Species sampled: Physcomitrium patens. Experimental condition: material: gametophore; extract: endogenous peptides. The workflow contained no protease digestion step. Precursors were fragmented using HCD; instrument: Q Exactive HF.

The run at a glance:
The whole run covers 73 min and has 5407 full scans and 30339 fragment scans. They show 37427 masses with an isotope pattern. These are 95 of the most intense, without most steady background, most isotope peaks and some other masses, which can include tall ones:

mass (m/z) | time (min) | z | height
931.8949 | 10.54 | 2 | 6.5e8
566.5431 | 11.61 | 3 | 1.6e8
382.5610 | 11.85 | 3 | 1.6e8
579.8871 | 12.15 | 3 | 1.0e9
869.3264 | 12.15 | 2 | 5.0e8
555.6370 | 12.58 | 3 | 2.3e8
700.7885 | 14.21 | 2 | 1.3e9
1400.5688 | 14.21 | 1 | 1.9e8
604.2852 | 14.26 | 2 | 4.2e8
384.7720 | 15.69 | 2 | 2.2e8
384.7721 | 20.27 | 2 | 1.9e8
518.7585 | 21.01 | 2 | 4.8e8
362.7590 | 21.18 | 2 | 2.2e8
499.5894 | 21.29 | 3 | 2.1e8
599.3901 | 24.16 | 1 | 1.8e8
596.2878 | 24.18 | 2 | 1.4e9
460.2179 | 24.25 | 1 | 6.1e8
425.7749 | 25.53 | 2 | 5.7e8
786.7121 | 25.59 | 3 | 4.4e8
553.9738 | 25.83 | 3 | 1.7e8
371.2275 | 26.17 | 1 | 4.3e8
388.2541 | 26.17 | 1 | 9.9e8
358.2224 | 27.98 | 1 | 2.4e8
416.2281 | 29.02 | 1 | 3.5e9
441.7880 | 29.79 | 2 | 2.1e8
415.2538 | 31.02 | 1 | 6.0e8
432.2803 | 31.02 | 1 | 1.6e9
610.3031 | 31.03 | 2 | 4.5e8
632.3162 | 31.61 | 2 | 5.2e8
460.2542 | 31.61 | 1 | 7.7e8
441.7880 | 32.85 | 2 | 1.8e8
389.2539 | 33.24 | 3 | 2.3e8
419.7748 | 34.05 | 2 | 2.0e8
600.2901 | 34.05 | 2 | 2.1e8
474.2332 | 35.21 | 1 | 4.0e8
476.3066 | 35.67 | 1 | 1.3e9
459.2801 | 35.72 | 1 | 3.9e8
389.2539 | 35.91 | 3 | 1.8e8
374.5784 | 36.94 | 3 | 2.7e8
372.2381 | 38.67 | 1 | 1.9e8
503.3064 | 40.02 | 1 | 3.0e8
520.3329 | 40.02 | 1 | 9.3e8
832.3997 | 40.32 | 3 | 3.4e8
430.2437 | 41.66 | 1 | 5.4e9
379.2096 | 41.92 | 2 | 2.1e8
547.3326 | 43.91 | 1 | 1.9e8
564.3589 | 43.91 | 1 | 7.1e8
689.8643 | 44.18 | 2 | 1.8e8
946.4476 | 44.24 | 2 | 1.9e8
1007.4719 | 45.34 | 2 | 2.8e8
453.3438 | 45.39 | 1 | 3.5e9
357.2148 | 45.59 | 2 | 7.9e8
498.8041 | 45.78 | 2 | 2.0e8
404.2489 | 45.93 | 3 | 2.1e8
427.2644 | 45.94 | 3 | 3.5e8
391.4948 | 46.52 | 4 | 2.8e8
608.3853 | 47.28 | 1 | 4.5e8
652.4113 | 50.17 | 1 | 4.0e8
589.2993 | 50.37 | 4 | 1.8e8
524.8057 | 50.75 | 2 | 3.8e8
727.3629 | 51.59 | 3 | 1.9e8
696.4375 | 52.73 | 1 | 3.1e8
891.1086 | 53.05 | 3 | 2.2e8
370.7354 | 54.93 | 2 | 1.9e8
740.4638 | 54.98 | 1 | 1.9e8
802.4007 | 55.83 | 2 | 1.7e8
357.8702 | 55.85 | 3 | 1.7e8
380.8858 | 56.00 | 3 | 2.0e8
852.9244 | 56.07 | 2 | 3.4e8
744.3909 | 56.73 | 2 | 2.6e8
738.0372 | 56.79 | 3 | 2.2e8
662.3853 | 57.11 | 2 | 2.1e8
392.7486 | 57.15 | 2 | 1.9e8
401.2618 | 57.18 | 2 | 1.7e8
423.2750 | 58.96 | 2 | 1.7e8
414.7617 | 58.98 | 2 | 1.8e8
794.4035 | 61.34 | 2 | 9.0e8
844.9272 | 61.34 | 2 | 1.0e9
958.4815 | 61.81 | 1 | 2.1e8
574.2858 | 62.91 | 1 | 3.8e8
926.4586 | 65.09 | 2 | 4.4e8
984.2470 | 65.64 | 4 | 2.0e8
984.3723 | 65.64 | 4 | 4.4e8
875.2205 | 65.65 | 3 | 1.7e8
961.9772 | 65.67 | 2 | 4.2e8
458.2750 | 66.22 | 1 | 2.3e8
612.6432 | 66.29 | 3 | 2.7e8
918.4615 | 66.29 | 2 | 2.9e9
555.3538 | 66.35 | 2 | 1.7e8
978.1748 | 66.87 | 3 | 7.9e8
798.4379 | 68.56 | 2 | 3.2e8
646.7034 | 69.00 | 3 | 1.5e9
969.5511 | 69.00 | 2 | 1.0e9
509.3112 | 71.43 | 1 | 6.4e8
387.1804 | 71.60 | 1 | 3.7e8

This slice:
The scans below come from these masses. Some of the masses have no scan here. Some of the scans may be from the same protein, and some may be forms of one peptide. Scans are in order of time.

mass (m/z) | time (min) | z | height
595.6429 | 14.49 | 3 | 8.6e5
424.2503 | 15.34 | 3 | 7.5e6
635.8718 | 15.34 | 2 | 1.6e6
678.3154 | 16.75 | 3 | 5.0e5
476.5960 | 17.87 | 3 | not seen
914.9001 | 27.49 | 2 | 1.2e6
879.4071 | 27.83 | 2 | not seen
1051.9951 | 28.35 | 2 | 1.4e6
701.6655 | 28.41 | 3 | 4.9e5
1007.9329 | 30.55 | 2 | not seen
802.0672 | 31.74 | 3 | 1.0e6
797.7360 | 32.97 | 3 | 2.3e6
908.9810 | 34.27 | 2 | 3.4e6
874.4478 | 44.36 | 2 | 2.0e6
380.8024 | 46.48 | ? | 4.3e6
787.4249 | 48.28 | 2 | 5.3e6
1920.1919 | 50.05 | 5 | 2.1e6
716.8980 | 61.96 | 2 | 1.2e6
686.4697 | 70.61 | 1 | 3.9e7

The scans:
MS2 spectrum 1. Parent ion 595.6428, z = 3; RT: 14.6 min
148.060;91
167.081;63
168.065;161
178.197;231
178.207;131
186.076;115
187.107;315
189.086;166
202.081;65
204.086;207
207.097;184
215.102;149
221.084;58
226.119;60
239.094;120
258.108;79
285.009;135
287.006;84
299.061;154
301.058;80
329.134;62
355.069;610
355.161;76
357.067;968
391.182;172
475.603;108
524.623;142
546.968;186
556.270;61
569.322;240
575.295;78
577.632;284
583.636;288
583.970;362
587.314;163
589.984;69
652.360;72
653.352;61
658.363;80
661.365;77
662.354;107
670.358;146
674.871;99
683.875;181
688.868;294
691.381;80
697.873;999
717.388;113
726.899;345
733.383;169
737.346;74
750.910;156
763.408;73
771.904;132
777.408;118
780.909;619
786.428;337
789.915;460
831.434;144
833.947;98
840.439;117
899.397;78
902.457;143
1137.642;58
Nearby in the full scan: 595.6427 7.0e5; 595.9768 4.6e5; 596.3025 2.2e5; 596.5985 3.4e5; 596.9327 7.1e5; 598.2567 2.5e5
First choice: EGAPQKAVVRETGAPSTS
Match probability: 0.90
Source protein: Uncharacterized protein (LOC112283598, A9U091)
Ions assigned: y2-H2O (189.086), y2 (207.097), internal GAP (226.119), b3 (258.108), b4 (355.161), y4 (391.182), b13-H2O++ (653.352), b13++ (662.354), b14-H2O++ (688.868), b14++ (697.873), b8-H2O (763.408), b16-H2O++ (780.909), b16++ (789.915), b17-H2O++ (831.434), b17++ (840.439)

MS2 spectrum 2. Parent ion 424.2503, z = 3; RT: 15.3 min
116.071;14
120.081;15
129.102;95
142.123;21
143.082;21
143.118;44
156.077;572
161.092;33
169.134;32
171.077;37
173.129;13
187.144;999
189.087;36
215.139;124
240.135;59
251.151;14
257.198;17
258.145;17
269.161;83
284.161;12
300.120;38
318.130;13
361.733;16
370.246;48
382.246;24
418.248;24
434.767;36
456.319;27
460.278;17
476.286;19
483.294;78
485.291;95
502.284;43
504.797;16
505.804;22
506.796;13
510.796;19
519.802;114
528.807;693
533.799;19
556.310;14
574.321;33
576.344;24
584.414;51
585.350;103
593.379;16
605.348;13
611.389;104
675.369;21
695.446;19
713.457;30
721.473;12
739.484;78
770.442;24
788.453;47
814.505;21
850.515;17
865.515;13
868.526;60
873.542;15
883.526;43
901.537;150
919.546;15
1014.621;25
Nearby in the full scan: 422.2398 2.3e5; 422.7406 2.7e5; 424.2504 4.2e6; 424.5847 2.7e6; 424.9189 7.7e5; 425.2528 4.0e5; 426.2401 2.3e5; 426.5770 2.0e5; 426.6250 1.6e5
First choice: TLSTEKKTLLH
Match probability: 0.99
Source protein: Uncharacterized protein (LOC112277892, A9T3H9)
Ions assigned: y1 (156.077), internal ST-CO (161.092), internal ST-H2O (171.077), a2 (187.144), internal ST (189.087), b2 (215.139), internal EK-H2O (240.135), y2-H2O (251.151), internal KK (257.198), internal EK (258.145), y2 (269.161), b3-H2O (284.161), internal STE-H2O (300.120), internal STE (318.130), y6-NH3++ (361.733), y6++ (370.246), y3 (382.246), p-H2O+++ (418.248), y7++ (434.767), internal KTLL (456.319), y8-H2O++ (476.286), y4 (483.294), y8++ (485.291), y9-H2O++ (519.802), y9++ (528.807), y10-H2O++ (576.344), y10++ (585.350), y5-H2O (593.379), y5 (611.389), y6-H2O (721.473), y6 (739.484), b7-H2O (770.442), b7 (788.453), y7-H2O (850.515), y7 (868.526)

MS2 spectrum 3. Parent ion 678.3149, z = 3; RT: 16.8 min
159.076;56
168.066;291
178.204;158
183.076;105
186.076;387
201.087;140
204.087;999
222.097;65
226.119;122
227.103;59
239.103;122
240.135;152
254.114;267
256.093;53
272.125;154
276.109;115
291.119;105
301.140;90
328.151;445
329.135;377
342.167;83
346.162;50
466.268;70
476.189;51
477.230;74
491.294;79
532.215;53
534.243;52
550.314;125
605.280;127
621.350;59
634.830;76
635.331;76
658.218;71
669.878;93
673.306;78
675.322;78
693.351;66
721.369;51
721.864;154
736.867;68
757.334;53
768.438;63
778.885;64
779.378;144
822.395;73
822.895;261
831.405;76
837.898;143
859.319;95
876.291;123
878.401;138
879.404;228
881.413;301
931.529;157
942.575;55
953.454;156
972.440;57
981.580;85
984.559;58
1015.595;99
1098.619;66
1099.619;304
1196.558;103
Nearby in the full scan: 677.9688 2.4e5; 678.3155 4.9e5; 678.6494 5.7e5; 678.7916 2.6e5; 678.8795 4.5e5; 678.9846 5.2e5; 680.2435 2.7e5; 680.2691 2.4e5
First choice: no confident match

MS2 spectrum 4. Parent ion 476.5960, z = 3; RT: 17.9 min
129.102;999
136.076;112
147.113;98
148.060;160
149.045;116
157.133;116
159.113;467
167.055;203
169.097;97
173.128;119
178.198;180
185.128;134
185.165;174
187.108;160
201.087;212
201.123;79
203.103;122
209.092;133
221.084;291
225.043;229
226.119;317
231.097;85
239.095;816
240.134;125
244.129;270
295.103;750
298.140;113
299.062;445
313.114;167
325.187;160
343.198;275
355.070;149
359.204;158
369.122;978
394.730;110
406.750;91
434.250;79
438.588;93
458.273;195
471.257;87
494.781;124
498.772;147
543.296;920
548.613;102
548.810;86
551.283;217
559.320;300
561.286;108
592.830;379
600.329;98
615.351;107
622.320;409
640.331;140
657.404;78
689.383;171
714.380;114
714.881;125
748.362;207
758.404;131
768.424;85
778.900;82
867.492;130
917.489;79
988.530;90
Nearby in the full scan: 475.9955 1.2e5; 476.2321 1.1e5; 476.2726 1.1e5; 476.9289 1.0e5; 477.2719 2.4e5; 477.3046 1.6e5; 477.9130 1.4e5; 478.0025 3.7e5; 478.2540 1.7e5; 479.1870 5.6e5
First choice: DKVPAEVKDKVEA
Match probability: 0.99
Source protein: Uncharacterized protein (LOC112284738, A0A2K1KBS1)
Ions assigned: y2-H2O (201.087), b2-H2O (226.119), b2 (244.129), internal PAE (298.140), b3-H2O (325.187), b3 (343.198), y7++ (394.730), b8++ (434.250), y10++ (543.296), y5 (561.286), y11++ (592.830), b6-H2O (622.320), b6 (640.331), y6 (689.383), b8 (867.492), y8 (917.489), y9 (988.530)

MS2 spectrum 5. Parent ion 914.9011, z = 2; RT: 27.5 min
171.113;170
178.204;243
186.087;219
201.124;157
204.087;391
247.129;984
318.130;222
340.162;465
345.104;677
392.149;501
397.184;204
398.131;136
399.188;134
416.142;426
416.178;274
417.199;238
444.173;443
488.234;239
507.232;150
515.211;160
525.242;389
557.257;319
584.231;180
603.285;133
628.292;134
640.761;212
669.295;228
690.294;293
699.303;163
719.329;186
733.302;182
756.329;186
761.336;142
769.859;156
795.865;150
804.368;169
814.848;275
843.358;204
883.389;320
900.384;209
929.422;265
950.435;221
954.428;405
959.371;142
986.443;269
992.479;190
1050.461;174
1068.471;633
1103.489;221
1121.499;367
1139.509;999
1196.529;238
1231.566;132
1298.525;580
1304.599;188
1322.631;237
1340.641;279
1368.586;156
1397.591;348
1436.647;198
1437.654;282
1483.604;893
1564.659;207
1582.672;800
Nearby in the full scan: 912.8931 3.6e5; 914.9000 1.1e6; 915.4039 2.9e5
First choice: GGAPGGQGSSSGPAAGGDDVID
Match probability: 0.99
Source protein: Uncharacterized protein (LOC112284738, A0A2K1KBS1)
Ions assigned: b3 (186.087), y2 (247.129), b5 (340.162), internal GGDD (345.104), b6 (397.184), b7-H2O (507.232), b7 (525.242), b9 (669.295), y7 (690.294), b10 (756.329), y8 (761.336), b11 (843.358), b12 (900.384), y10 (929.422), y11 (986.443), b14-H2O (1050.461), b14 (1068.471), b15-H2O (1121.499), b15 (1139.509), b16 (1196.529), b18 (1368.586), b19 (1483.604), b20-H2O (1564.659), b20 (1582.672)
Looks chimeric with: STEVAPAHQAGSSVDTSLA [z=2] - b3 (318.130), b4 (417.199), b5 (488.234), b10 (992.479), b14 (1322.631), y14 (1340.641), b15 (1437.654)

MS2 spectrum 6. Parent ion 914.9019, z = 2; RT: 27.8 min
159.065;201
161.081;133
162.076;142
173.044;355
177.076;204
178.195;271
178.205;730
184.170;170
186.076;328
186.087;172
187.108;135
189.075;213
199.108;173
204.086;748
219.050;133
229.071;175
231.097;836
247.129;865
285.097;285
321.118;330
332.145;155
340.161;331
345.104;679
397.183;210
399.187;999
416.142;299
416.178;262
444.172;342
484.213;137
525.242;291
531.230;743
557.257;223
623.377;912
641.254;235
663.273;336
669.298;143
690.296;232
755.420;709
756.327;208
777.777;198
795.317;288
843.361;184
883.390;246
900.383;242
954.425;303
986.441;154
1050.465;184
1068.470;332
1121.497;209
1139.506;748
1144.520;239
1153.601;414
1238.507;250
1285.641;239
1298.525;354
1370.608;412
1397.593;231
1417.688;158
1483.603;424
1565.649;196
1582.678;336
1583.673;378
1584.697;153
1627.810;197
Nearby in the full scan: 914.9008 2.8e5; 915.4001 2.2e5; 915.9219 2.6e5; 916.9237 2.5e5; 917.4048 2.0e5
Same precursor as scan 5 and at about the same time. Shared peaks include scan 5's b12, b14, b15, b19, b20, y2, y7 and y11.
First choice: GGAPGGQGSSSGPAAGGDDVID
Match probability: 0.99
Source protein: Uncharacterized protein (LOC112284738, A0A2K1KBS1)
Ions assigned: b3 (186.087), y2 (247.129), b5 (340.161), internal GGDD (345.104), b6 (397.183), internal PGGQGS (484.213), b7 (525.242), b9 (669.298), y7 (690.296), b10 (756.327), b11 (843.361), b12 (900.383), y11 (986.441), b14-H2O (1050.465), b14 (1068.470), b15-H2O (1121.497), b15 (1139.506), b19 (1483.603), b20-NH3 (1565.649), b20 (1582.678), b20 isotope (1583.673)

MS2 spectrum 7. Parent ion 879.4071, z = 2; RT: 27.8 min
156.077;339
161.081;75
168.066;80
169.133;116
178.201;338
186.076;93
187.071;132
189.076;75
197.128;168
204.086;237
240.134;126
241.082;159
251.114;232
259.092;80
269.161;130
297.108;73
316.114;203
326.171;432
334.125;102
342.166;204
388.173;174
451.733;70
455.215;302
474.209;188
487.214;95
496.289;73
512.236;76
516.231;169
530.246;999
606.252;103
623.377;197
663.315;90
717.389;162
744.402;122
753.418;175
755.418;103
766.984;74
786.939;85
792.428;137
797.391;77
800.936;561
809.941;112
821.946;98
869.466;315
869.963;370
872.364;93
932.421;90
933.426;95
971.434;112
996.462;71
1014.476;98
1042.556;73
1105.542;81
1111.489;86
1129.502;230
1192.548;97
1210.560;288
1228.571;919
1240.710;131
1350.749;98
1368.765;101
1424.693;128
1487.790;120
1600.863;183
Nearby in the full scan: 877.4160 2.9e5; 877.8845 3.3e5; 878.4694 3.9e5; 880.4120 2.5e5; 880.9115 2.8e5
First choice: EKPEQESSVDVPVEEG
Match probability: 0.90
Source protein: Hyaluronan/mRNA-binding protein domain-containing protein (LOC112284419, A0A2K1L732)
Ions assigned: y2-H2O (187.071), b2-H2O (240.134), y3-H2O (316.114), internal PVE (326.171), y3 (334.125), internal PVEE (455.215), y5-H2O (512.236), y5 (530.246), b12++ (663.315), b9-H2O (996.462), b9 (1014.476), b10-H2O (1111.489), b10 (1129.502), b11-H2O (1210.560), b11 (1228.571), b13 (1424.693)

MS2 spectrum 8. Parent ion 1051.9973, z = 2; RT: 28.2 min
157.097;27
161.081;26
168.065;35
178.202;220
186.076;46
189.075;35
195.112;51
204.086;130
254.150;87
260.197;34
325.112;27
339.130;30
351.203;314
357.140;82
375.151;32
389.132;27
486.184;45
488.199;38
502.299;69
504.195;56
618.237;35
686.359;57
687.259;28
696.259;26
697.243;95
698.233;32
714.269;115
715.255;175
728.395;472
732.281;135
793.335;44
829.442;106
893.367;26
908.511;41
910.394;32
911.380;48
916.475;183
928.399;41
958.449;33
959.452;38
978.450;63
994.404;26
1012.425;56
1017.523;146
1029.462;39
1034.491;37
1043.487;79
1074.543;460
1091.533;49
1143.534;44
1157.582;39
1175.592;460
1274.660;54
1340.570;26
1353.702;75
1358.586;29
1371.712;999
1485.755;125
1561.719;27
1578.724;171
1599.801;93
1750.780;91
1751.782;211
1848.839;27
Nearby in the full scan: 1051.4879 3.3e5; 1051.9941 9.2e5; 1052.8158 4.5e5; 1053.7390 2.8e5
First choice: ESSAENNPVTGTSTPEGNALK
Match probability: 0.99
Source protein: Tocopherol cyclase (LOC112284896, A0A2K1K9S0)
Ions assigned: y2 (260.197), b4-H2O (357.140), b4 (375.151), b5-H2O (486.184), y5 (502.299), b5 (504.195), b6 (618.237), y14++ (686.359), b7-H2O (714.269), b7-NH3 (715.255), y7 (728.395), b7 (732.281), y8 (829.442), b9-H2O (910.394), b9-NH3 (911.380), y9 (916.475), b9 (928.399), b10-NH3 (1012.425), y10 (1017.523), p-NH3++ (1043.487), y11 (1074.543), y12-H2O (1157.582), y12 (1175.592), y13 (1274.660), y14-H2O (1353.702), y14 (1371.712), y15 (1485.755), y16 (1599.801)

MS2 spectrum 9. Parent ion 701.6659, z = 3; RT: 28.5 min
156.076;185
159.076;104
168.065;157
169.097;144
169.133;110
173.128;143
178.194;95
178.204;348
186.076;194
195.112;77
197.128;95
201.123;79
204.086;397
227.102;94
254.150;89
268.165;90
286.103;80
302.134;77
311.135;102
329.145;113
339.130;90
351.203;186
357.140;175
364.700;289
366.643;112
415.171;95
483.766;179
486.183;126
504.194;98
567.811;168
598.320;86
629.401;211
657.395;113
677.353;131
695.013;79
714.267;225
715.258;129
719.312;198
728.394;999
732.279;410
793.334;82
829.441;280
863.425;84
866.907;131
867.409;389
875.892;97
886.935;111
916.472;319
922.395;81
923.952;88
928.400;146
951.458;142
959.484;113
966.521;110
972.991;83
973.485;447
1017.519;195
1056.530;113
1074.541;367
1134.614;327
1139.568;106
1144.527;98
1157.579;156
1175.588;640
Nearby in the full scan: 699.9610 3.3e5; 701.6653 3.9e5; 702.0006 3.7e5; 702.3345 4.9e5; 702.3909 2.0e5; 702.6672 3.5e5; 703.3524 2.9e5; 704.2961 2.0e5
Same neutral mass as scan 8, at another charge and at about the same time. Shared peaks include that scan's b7, b9, y7, y8, y9, y10, y11 and y12.
First choice: ESSAENNPVTGTSTPEGNALK
Match probability: 0.90
Source protein: Tocopherol cyclase (LOC112284896, A0A2K1K9S0)
Ions assigned: internal SA (159.076), internal PV-CO (169.133), internal VT-CO (173.128), internal PV (197.128), internal VT (201.123), internal PE (227.102), b3-H2O (286.103), b4-H2O (357.140), y7++ (364.700), b5-H2O (486.183), b5 (504.194), y14-H2O++ (677.353), b7-H2O (714.267), b7-NH3 (715.258), y7 (728.394), b7 (732.279), y8 (829.441), y9 (916.472), b9 (928.400), y10 (1017.519), y11-H2O (1056.530), y11 (1074.541), y12-H2O (1157.579), y12 (1175.588)

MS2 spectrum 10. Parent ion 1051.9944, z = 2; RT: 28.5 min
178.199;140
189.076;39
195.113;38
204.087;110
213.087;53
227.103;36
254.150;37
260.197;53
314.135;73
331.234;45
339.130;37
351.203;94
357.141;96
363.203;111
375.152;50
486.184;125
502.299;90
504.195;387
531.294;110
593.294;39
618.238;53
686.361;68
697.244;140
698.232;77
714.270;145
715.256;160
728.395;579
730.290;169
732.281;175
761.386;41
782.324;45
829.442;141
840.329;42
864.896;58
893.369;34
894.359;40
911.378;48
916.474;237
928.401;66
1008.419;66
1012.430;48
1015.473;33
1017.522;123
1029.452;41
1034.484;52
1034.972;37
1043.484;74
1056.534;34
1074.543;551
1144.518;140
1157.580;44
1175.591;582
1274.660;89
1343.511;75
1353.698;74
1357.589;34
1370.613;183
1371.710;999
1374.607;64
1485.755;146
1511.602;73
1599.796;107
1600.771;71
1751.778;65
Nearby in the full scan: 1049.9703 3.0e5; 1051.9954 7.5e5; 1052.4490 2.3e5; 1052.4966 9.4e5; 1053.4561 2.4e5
The same neutral mass as scan 9, at another charge and at about the same time. Recurring here: that scan's b7, b9, y7, y8, y9, y10, y11 and y12.
First choice: ESSAENNPVTGTSTPEGNALK
Match probability: 0.99
Source protein: Tocopherol cyclase (LOC112284896, A0A2K1K9S0)
Ions assigned: internal PE (227.103), y2 (260.197), y3 (331.234), b4-H2O (357.141), b4 (375.152), b5-H2O (486.184), y5 (502.299), b5 (504.195), b6 (618.238), y14++ (686.361), b7-H2O (714.270), b7-NH3 (715.256), y7 (728.395), b7 (732.281), y8 (829.442), b9-NH3 (911.378), y9 (916.474), b9 (928.401), b10-NH3 (1012.430), y10 (1017.522), b10 (1029.452), p-NH3++ (1043.484), y11-H2O (1056.534), y11 (1074.543), y12-H2O (1157.580), y12 (1175.591), y13 (1274.660), y14-H2O (1353.698), b14-H2O (1357.589), y14 (1371.710), y15 (1485.755), y16 (1599.796)
Looks chimeric with: ETPPPAPAPEEEEPEPDTGD [z=2] - b6 (593.294), y7 (730.290), b8 (761.386), y12 (1343.511), b13 (1374.607), y14 (1511.602)

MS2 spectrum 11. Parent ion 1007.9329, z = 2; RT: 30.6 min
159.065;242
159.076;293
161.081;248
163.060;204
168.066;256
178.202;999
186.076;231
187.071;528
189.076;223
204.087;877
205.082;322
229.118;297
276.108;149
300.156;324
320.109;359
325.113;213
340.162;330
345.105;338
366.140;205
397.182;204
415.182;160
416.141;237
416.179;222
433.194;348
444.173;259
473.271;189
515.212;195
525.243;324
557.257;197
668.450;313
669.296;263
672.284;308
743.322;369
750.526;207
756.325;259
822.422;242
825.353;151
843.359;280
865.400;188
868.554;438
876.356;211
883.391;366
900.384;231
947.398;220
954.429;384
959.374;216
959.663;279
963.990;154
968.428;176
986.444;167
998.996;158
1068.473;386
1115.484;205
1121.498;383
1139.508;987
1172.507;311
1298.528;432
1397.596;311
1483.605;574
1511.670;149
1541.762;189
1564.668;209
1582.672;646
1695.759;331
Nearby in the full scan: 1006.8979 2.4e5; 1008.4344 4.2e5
Against scan 6, the neutral mass is about 186.06 Da heavier. Shared peaks include scan 6's b9, b10, b11, b12, b14, b15, b19 and b20. Moved by the same mass: scan 6's y2 to 433.194 (y4 here), y7 to 876.356 (y9 here), y11 to 1172.507 (y13 here).
First choice: GGAPGGQGSSSGPAAGGDDVIDAD
Match probability: 0.99
Source protein: Uncharacterized protein (LOC112284738, A0A2K1KBS1)
Ions assigned: y2-H2O (187.071), y2 (205.082), internal ID (229.118), internal IDA (300.156), y3 (320.109), b5 (340.162), internal GGDD (345.105), b6 (397.182), y4-H2O (415.182), y4 (433.194), b7 (525.243), b9 (669.296), b10 (756.325), b11-H2O (825.353), b11 (843.359), y9 (876.356), b12 (900.384), y10 (947.398), b14 (1068.473), y12 (1115.484), b15-H2O (1121.498), b15 (1139.508), y13 (1172.507), b19 (1483.605), b20-H2O (1564.668), b20 (1582.672), b21 (1695.759)

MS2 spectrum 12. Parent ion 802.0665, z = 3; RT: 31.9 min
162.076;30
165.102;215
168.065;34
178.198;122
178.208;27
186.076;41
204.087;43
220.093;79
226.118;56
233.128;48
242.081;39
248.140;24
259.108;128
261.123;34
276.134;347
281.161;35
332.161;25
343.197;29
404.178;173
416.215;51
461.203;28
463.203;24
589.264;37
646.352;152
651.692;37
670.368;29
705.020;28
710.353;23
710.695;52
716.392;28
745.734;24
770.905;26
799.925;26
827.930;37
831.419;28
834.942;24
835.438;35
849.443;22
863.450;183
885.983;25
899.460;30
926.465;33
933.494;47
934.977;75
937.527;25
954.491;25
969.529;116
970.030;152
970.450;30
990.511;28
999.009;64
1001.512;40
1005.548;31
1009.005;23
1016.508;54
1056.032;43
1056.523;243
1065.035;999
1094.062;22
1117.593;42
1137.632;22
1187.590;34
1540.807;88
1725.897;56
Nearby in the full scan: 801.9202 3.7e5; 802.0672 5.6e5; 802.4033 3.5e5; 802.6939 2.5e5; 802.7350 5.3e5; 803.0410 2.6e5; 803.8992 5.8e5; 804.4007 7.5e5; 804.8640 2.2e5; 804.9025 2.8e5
First choice: FQPYAEGAPQKAVVRETGAPSSN
Match probability: 0.90
Source protein: Uncharacterized protein (LOC112295391, A9SUA2)
Ions assigned: y2 (220.093), internal QP (226.118), internal PY-CO (233.128), a2 (248.140), b2-NH3 (259.108), internal PY (261.123), b2 (276.134), internal PYA (332.161), y4 (404.178), internal PYAE (461.203), internal PYAEGA (589.264), y15++ (770.905), y17++ (834.942), y17++ isotope (835.438), y18++ (899.460), y19-NH3++ (926.465), y19++ (934.977), y20++ (1016.508), y21-H2O++ (1056.032), y21-NH3++ (1056.523), y21++ (1065.035), y15 (1540.807)

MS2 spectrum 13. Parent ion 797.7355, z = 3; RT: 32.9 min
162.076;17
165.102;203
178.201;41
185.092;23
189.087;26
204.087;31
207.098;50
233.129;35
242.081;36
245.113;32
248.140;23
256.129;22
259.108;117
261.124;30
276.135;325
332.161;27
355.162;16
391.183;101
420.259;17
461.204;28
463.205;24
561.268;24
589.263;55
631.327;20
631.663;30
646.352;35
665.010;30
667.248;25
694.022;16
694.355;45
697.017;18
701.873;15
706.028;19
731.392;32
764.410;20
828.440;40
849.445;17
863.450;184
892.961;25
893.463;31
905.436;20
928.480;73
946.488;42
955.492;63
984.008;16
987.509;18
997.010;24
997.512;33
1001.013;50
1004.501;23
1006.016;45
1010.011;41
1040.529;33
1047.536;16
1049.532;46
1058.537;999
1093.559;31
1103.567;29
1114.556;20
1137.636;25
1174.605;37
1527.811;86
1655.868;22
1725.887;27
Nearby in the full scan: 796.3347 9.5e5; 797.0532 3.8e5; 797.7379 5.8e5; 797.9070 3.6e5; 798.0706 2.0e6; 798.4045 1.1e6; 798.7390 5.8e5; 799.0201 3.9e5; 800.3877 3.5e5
Relative to scan 1, this peptide measures about 606.28 Da heavier. The peaks in common include that scan's y2 and y4. Moved by the same mass, divided by the ion's charge: scan 1's b14++ to 1001.013 (b19++ here).
First choice: FQPYAEGAPQKAVVRETGAPSTS
Match probability: 0.99
Source protein: Uncharacterized protein (LOC112283598, A9U091)
Ions assigned: internal PS (185.092), y2-H2O (189.087), y2 (207.098), internal PY-CO (233.129), a2 (248.140), internal APS (256.129), b2-NH3 (259.108), internal PY (261.124), b2 (276.135), internal PYA (332.161), internal EGAP (355.162), y4 (391.183), internal PYAE (461.204), internal PYAEGA (589.263), b13++ (694.355), y21+++ (706.028), y15++ (764.410), y17++ (828.440), y18++ (892.961), y18++ isotope (893.463), y9 (905.436), y19++ (928.480), b19++ (1001.013), y10 (1004.501), y20++ (1010.011), b20-H2O++ (1040.529), b20++ (1049.532), y21++ (1058.537), y11 (1103.567), y12 (1174.605), y15 (1527.811), y17 (1655.868)

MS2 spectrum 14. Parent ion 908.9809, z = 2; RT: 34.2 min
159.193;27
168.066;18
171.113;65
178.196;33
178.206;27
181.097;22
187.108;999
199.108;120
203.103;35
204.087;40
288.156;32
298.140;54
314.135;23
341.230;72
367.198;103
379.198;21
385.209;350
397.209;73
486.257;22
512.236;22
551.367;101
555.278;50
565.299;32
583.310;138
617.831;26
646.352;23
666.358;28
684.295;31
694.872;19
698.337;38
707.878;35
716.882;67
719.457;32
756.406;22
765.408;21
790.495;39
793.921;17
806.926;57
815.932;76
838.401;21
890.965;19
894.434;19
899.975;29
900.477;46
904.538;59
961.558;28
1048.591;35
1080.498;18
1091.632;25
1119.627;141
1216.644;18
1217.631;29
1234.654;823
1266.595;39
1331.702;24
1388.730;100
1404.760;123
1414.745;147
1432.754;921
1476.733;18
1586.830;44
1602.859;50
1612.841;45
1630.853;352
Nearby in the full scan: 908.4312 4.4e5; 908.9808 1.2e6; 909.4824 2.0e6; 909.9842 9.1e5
First choice: ALRPLPAANGSADPTPTPA
Match probability: 0.99
Source protein: ATP-dependent Clp protease proteolytic subunit (LOC112276961, A0A2K1IGD6)
Ions assigned: internal PT-CO (171.113), internal PT-H2O (181.097), y2 (187.108), internal PT (199.108), y3 (288.156), internal DPT (314.135), b3 (341.230), y4-H2O (367.198), y4 (385.209), internal PTPT (397.209), y5 (486.257), b5 (551.367), y6-H2O (565.299), y6 (583.310), b13++ (617.831), b14++ (666.358), y7 (698.337), b15-H2O++ (707.878), b15++ (716.882), b7 (719.457), b16-H2O++ (756.406), b16++ (765.408), b8 (790.495), b17-H2O++ (806.926), b17++ (815.932), y9-H2O (838.401), p-H2O++ (899.975), p-NH3++ (900.477), b9 (904.538), b10 (961.558), b11 (1048.591), y12-H2O (1080.498), a12 (1091.632), b12 (1119.627), b13-H2O (1216.644), b13-NH3 (1217.631), b13 (1234.654), y14 (1266.595), b14 (1331.702), a15 (1404.760), b15-H2O (1414.745), b15 (1432.754), y16 (1476.733), a17 (1602.859), b17-H2O (1612.841), b17 (1630.853)

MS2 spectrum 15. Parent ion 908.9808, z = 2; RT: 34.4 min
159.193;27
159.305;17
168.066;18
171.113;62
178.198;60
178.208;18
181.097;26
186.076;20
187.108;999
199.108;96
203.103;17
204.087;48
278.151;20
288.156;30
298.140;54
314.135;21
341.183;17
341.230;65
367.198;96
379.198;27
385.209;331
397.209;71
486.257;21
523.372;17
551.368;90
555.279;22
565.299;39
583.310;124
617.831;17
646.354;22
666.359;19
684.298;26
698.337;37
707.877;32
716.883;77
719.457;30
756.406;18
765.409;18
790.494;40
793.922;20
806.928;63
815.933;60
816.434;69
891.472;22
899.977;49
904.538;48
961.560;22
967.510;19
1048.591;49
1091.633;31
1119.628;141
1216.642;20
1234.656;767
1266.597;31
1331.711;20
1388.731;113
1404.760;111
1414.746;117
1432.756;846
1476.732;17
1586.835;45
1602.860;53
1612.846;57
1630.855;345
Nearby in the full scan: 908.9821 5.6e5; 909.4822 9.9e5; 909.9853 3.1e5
Same precursor as scan 14 and at about the same time. Shared peaks include that scan's y2, y3, y4, y5, y6, y7, y14 and y16.
First choice: ALRPLPAANGSADPTPTPA
Match probability: 0.99
Source protein: ATP-dependent Clp protease proteolytic subunit (LOC112276961, A0A2K1IGD6)
Ions assigned: internal PT-CO (171.113), internal PT-H2O (181.097), y2 (187.108), internal PT (199.108), y3 (288.156), internal DPT (314.135), b3 (341.230), y4-H2O (367.198), y4 (385.209), internal PTPT (397.209), y5 (486.257), a5 (523.372), b5 (551.368), y6-H2O (565.299), y6 (583.310), b13++ (617.831), b14++ (666.359), y7 (698.337), b15-H2O++ (707.877), b15++ (716.883), b7 (719.457), b16-H2O++ (756.406), b16++ (765.409), b8 (790.494), b17-H2O++ (806.928), b17++ (815.933), b17++ isotope (816.434), p-H2O++ (899.977), b9 (904.538), b10 (961.560), b11 (1048.591), a12 (1091.633), b12 (1119.628), b13-H2O (1216.642), b13 (1234.656), y14 (1266.597), b14 (1331.711), a15 (1404.760), b15-H2O (1414.746), b15 (1432.756), y16 (1476.732), a17 (1602.860), b17-H2O (1612.846), b17 (1630.855)

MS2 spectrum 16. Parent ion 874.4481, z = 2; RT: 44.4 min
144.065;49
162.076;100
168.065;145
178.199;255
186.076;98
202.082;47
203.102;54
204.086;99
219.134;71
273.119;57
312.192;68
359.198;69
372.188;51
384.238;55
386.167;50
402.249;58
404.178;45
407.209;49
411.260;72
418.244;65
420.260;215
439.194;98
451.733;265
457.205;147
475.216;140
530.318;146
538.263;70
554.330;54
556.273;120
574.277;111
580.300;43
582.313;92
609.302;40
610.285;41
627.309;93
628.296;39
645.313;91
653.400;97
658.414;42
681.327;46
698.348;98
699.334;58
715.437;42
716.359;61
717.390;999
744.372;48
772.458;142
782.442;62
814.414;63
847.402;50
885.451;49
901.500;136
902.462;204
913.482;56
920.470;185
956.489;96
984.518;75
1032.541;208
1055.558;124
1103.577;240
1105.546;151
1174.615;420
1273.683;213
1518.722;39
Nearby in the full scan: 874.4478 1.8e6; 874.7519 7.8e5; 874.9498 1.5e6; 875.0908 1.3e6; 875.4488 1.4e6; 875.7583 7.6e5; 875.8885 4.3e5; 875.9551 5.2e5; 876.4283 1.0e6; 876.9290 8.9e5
First choice: TTNSAVAAMEGGKPTIVT
Match probability: 0.99
Source protein: Uncharacterized protein (LOC112284738, A0A2K1KBS1)
Ions assigned: b2 (203.102), y2 (219.134), internal NSA (273.119), internal PTI (312.192), internal NSAV (372.188), b4-H2O (386.167), b4 (404.178), internal PTIV (411.260), b5-H2O (457.205), b5 (475.216), y5 (530.318), b6-H2O (556.273), b7-H2O (627.309), b7-NH3 (628.296), y6 (658.414), b8-H2O (698.348), b8-NH3 (699.334), y7 (715.437), b8 (716.359), y8 (772.458), b9 (847.402), y9 (901.500), y10 (1032.541), y11 (1103.577), y12 (1174.615), y13 (1273.683)

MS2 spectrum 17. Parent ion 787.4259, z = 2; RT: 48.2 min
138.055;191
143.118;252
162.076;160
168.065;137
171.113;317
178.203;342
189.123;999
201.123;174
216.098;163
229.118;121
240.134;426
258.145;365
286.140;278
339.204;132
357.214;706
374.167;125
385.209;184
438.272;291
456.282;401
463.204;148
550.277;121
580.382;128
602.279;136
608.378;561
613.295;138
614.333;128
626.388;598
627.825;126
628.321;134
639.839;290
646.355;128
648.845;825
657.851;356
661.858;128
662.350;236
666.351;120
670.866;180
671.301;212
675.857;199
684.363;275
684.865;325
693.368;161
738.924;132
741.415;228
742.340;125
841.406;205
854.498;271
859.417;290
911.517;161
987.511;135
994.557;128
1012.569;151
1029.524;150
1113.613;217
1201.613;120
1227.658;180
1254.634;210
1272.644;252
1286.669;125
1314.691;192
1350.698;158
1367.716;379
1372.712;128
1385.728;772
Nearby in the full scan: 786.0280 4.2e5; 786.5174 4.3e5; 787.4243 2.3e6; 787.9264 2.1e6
First choice: EKVVGIDLGTTNSAVA
Match probability: 0.99
Source protein: Uncharacterized protein (LOC112284738, A0A2K1KBS1)
Ions assigned: y2-H2O (171.113), y2 (189.123), internal ID-CO (201.123), internal TN (216.098), internal ID (229.118), b2-H2O (240.134), b2 (258.145), internal GID (286.140), b3-H2O (339.204), b3 (357.214), internal GTTN (374.167), internal VGID (385.209), b4-H2O (438.272), b4 (456.282), b6-H2O (608.378), b12++ (614.333), b6 (626.388), b13-H2O++ (648.845), b13++ (657.851), b14-H2O++ (684.363), b14-H2O++ isotope (684.865), b14++ (693.368), b7 (741.415), b8 (854.498), b9 (911.517), b10-H2O (994.557), b10 (1012.569), b11 (1113.613), b12 (1227.658), b13 (1314.691), b14-H2O (1367.716), b14 (1385.728)

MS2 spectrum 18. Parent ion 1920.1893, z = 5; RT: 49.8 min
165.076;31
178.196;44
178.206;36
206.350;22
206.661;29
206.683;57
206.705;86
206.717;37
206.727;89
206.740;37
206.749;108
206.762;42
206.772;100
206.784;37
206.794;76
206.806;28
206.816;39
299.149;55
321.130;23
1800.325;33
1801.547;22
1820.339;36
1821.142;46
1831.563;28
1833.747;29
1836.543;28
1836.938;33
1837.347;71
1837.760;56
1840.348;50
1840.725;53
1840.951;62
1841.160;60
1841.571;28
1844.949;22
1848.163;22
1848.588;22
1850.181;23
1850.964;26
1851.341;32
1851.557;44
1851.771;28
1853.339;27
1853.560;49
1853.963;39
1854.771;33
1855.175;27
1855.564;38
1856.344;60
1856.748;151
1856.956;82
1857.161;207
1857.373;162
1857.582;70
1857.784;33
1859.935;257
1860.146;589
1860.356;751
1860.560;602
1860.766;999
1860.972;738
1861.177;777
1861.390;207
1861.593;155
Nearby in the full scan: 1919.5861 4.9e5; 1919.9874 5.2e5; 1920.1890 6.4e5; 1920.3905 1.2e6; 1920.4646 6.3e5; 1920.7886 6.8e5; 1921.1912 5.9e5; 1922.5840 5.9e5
First choice: unidentified

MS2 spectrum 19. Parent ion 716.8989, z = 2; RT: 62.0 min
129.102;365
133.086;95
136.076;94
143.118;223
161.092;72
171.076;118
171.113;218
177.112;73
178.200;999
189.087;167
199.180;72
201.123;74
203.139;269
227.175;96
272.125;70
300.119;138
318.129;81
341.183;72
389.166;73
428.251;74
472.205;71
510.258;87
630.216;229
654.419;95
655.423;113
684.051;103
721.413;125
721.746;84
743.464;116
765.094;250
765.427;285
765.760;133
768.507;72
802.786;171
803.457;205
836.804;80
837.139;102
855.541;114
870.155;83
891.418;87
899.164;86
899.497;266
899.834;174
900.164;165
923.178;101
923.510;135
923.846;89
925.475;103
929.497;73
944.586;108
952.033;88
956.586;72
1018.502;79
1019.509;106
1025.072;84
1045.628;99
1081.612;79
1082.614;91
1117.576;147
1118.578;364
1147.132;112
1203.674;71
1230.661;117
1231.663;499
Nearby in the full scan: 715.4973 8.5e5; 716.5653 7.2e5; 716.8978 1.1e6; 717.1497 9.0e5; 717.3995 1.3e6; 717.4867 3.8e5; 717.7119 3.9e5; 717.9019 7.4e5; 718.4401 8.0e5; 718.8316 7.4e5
First choice: STEATSLAEKVLLA
Match probability: 0.99
Source protein: Alcohol dehydrogenase-like C-terminal domain-containing protein (LOC112294632, A9RSM1)
Ions assigned: a2 (161.092), b2-H2O (171.076), b2 (189.087), y2 (203.139), b3-H2O (300.119), b3 (318.129), b4 (389.166), b5-H2O (472.205), y6-H2O (654.419), y7 (743.464), b10 (1018.502), b11 (1117.576), b12 (1230.661)

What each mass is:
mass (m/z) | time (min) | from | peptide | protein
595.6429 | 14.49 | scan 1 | EGAPQKAVVRETGAPSTS | Uncharacterized protein (A9U091)
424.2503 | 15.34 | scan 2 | TLSTEKKTLLH | Uncharacterized protein (A9T3H9)
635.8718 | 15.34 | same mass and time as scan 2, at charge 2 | TLSTEKKTLLH | Uncharacterized protein (A9T3H9)
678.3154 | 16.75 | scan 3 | unknown | -
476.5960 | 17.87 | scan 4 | DKVPAEVKDKVEA | Uncharacterized protein (A0A2K1KBS1)
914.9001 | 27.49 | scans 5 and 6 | GGAPGGQGSSSGPAAGGDDVID | Uncharacterized protein (A0A2K1KBS1)
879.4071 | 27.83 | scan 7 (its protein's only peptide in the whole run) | EKPEQESSVDVPVEEG | Hyaluronan/mRNA-binding protein domain-containing protein (A0A2K1L732) (rests on one peptide)
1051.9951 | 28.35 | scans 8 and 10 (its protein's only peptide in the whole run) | ESSAENNPVTGTSTPEGNALK | Tocopherol cyclase (A0A2K1K9S0) (rests on one peptide)
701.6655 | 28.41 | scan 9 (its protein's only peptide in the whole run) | ESSAENNPVTGTSTPEGNALK | Tocopherol cyclase (A0A2K1K9S0) (rests on one peptide)
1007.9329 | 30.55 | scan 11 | GGAPGGQGSSSGPAAGGDDVIDAD | Uncharacterized protein (A0A2K1KBS1)
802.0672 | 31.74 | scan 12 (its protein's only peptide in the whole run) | FQPYAEGAPQKAVVRETGAPSSN | Uncharacterized protein (A9SUA2) (rests on one peptide)
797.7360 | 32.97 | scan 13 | FQPYAEGAPQKAVVRETGAPSTS | Uncharacterized protein (A9U091)
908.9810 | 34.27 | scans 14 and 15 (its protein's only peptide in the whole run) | ALRPLPAANGSADPTPTPA | ATP-dependent Clp protease proteolytic subunit (A0A2K1IGD6) (rests on one peptide)
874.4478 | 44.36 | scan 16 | TTNSAVAAMEGGKPTIVT | Uncharacterized protein (A0A2K1KBS1)
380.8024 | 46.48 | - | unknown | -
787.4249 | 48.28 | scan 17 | EKVVGIDLGTTNSAVA | Uncharacterized protein (A0A2K1KBS1)
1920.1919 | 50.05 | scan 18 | unknown | -
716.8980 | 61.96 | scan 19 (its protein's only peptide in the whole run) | STEATSLAEKVLLA | Alcohol dehydrogenase-like C-terminal domain-containing protein (A9RSM1) (rests on one peptide)
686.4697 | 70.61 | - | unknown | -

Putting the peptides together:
- Scans 1 and 13: 2 peptides of Uncharacterized protein (LOC112283598, A9U091). These scans cover residues 57-79 of its 79 residues.
- Scans 4, 5, 6, 11, 16 and 17: 5 peptides of Uncharacterized protein (LOC112284738, A0A2K1KBS1). These scans cover residues 79-105, 627-639 and 686-709 of its 714 residues.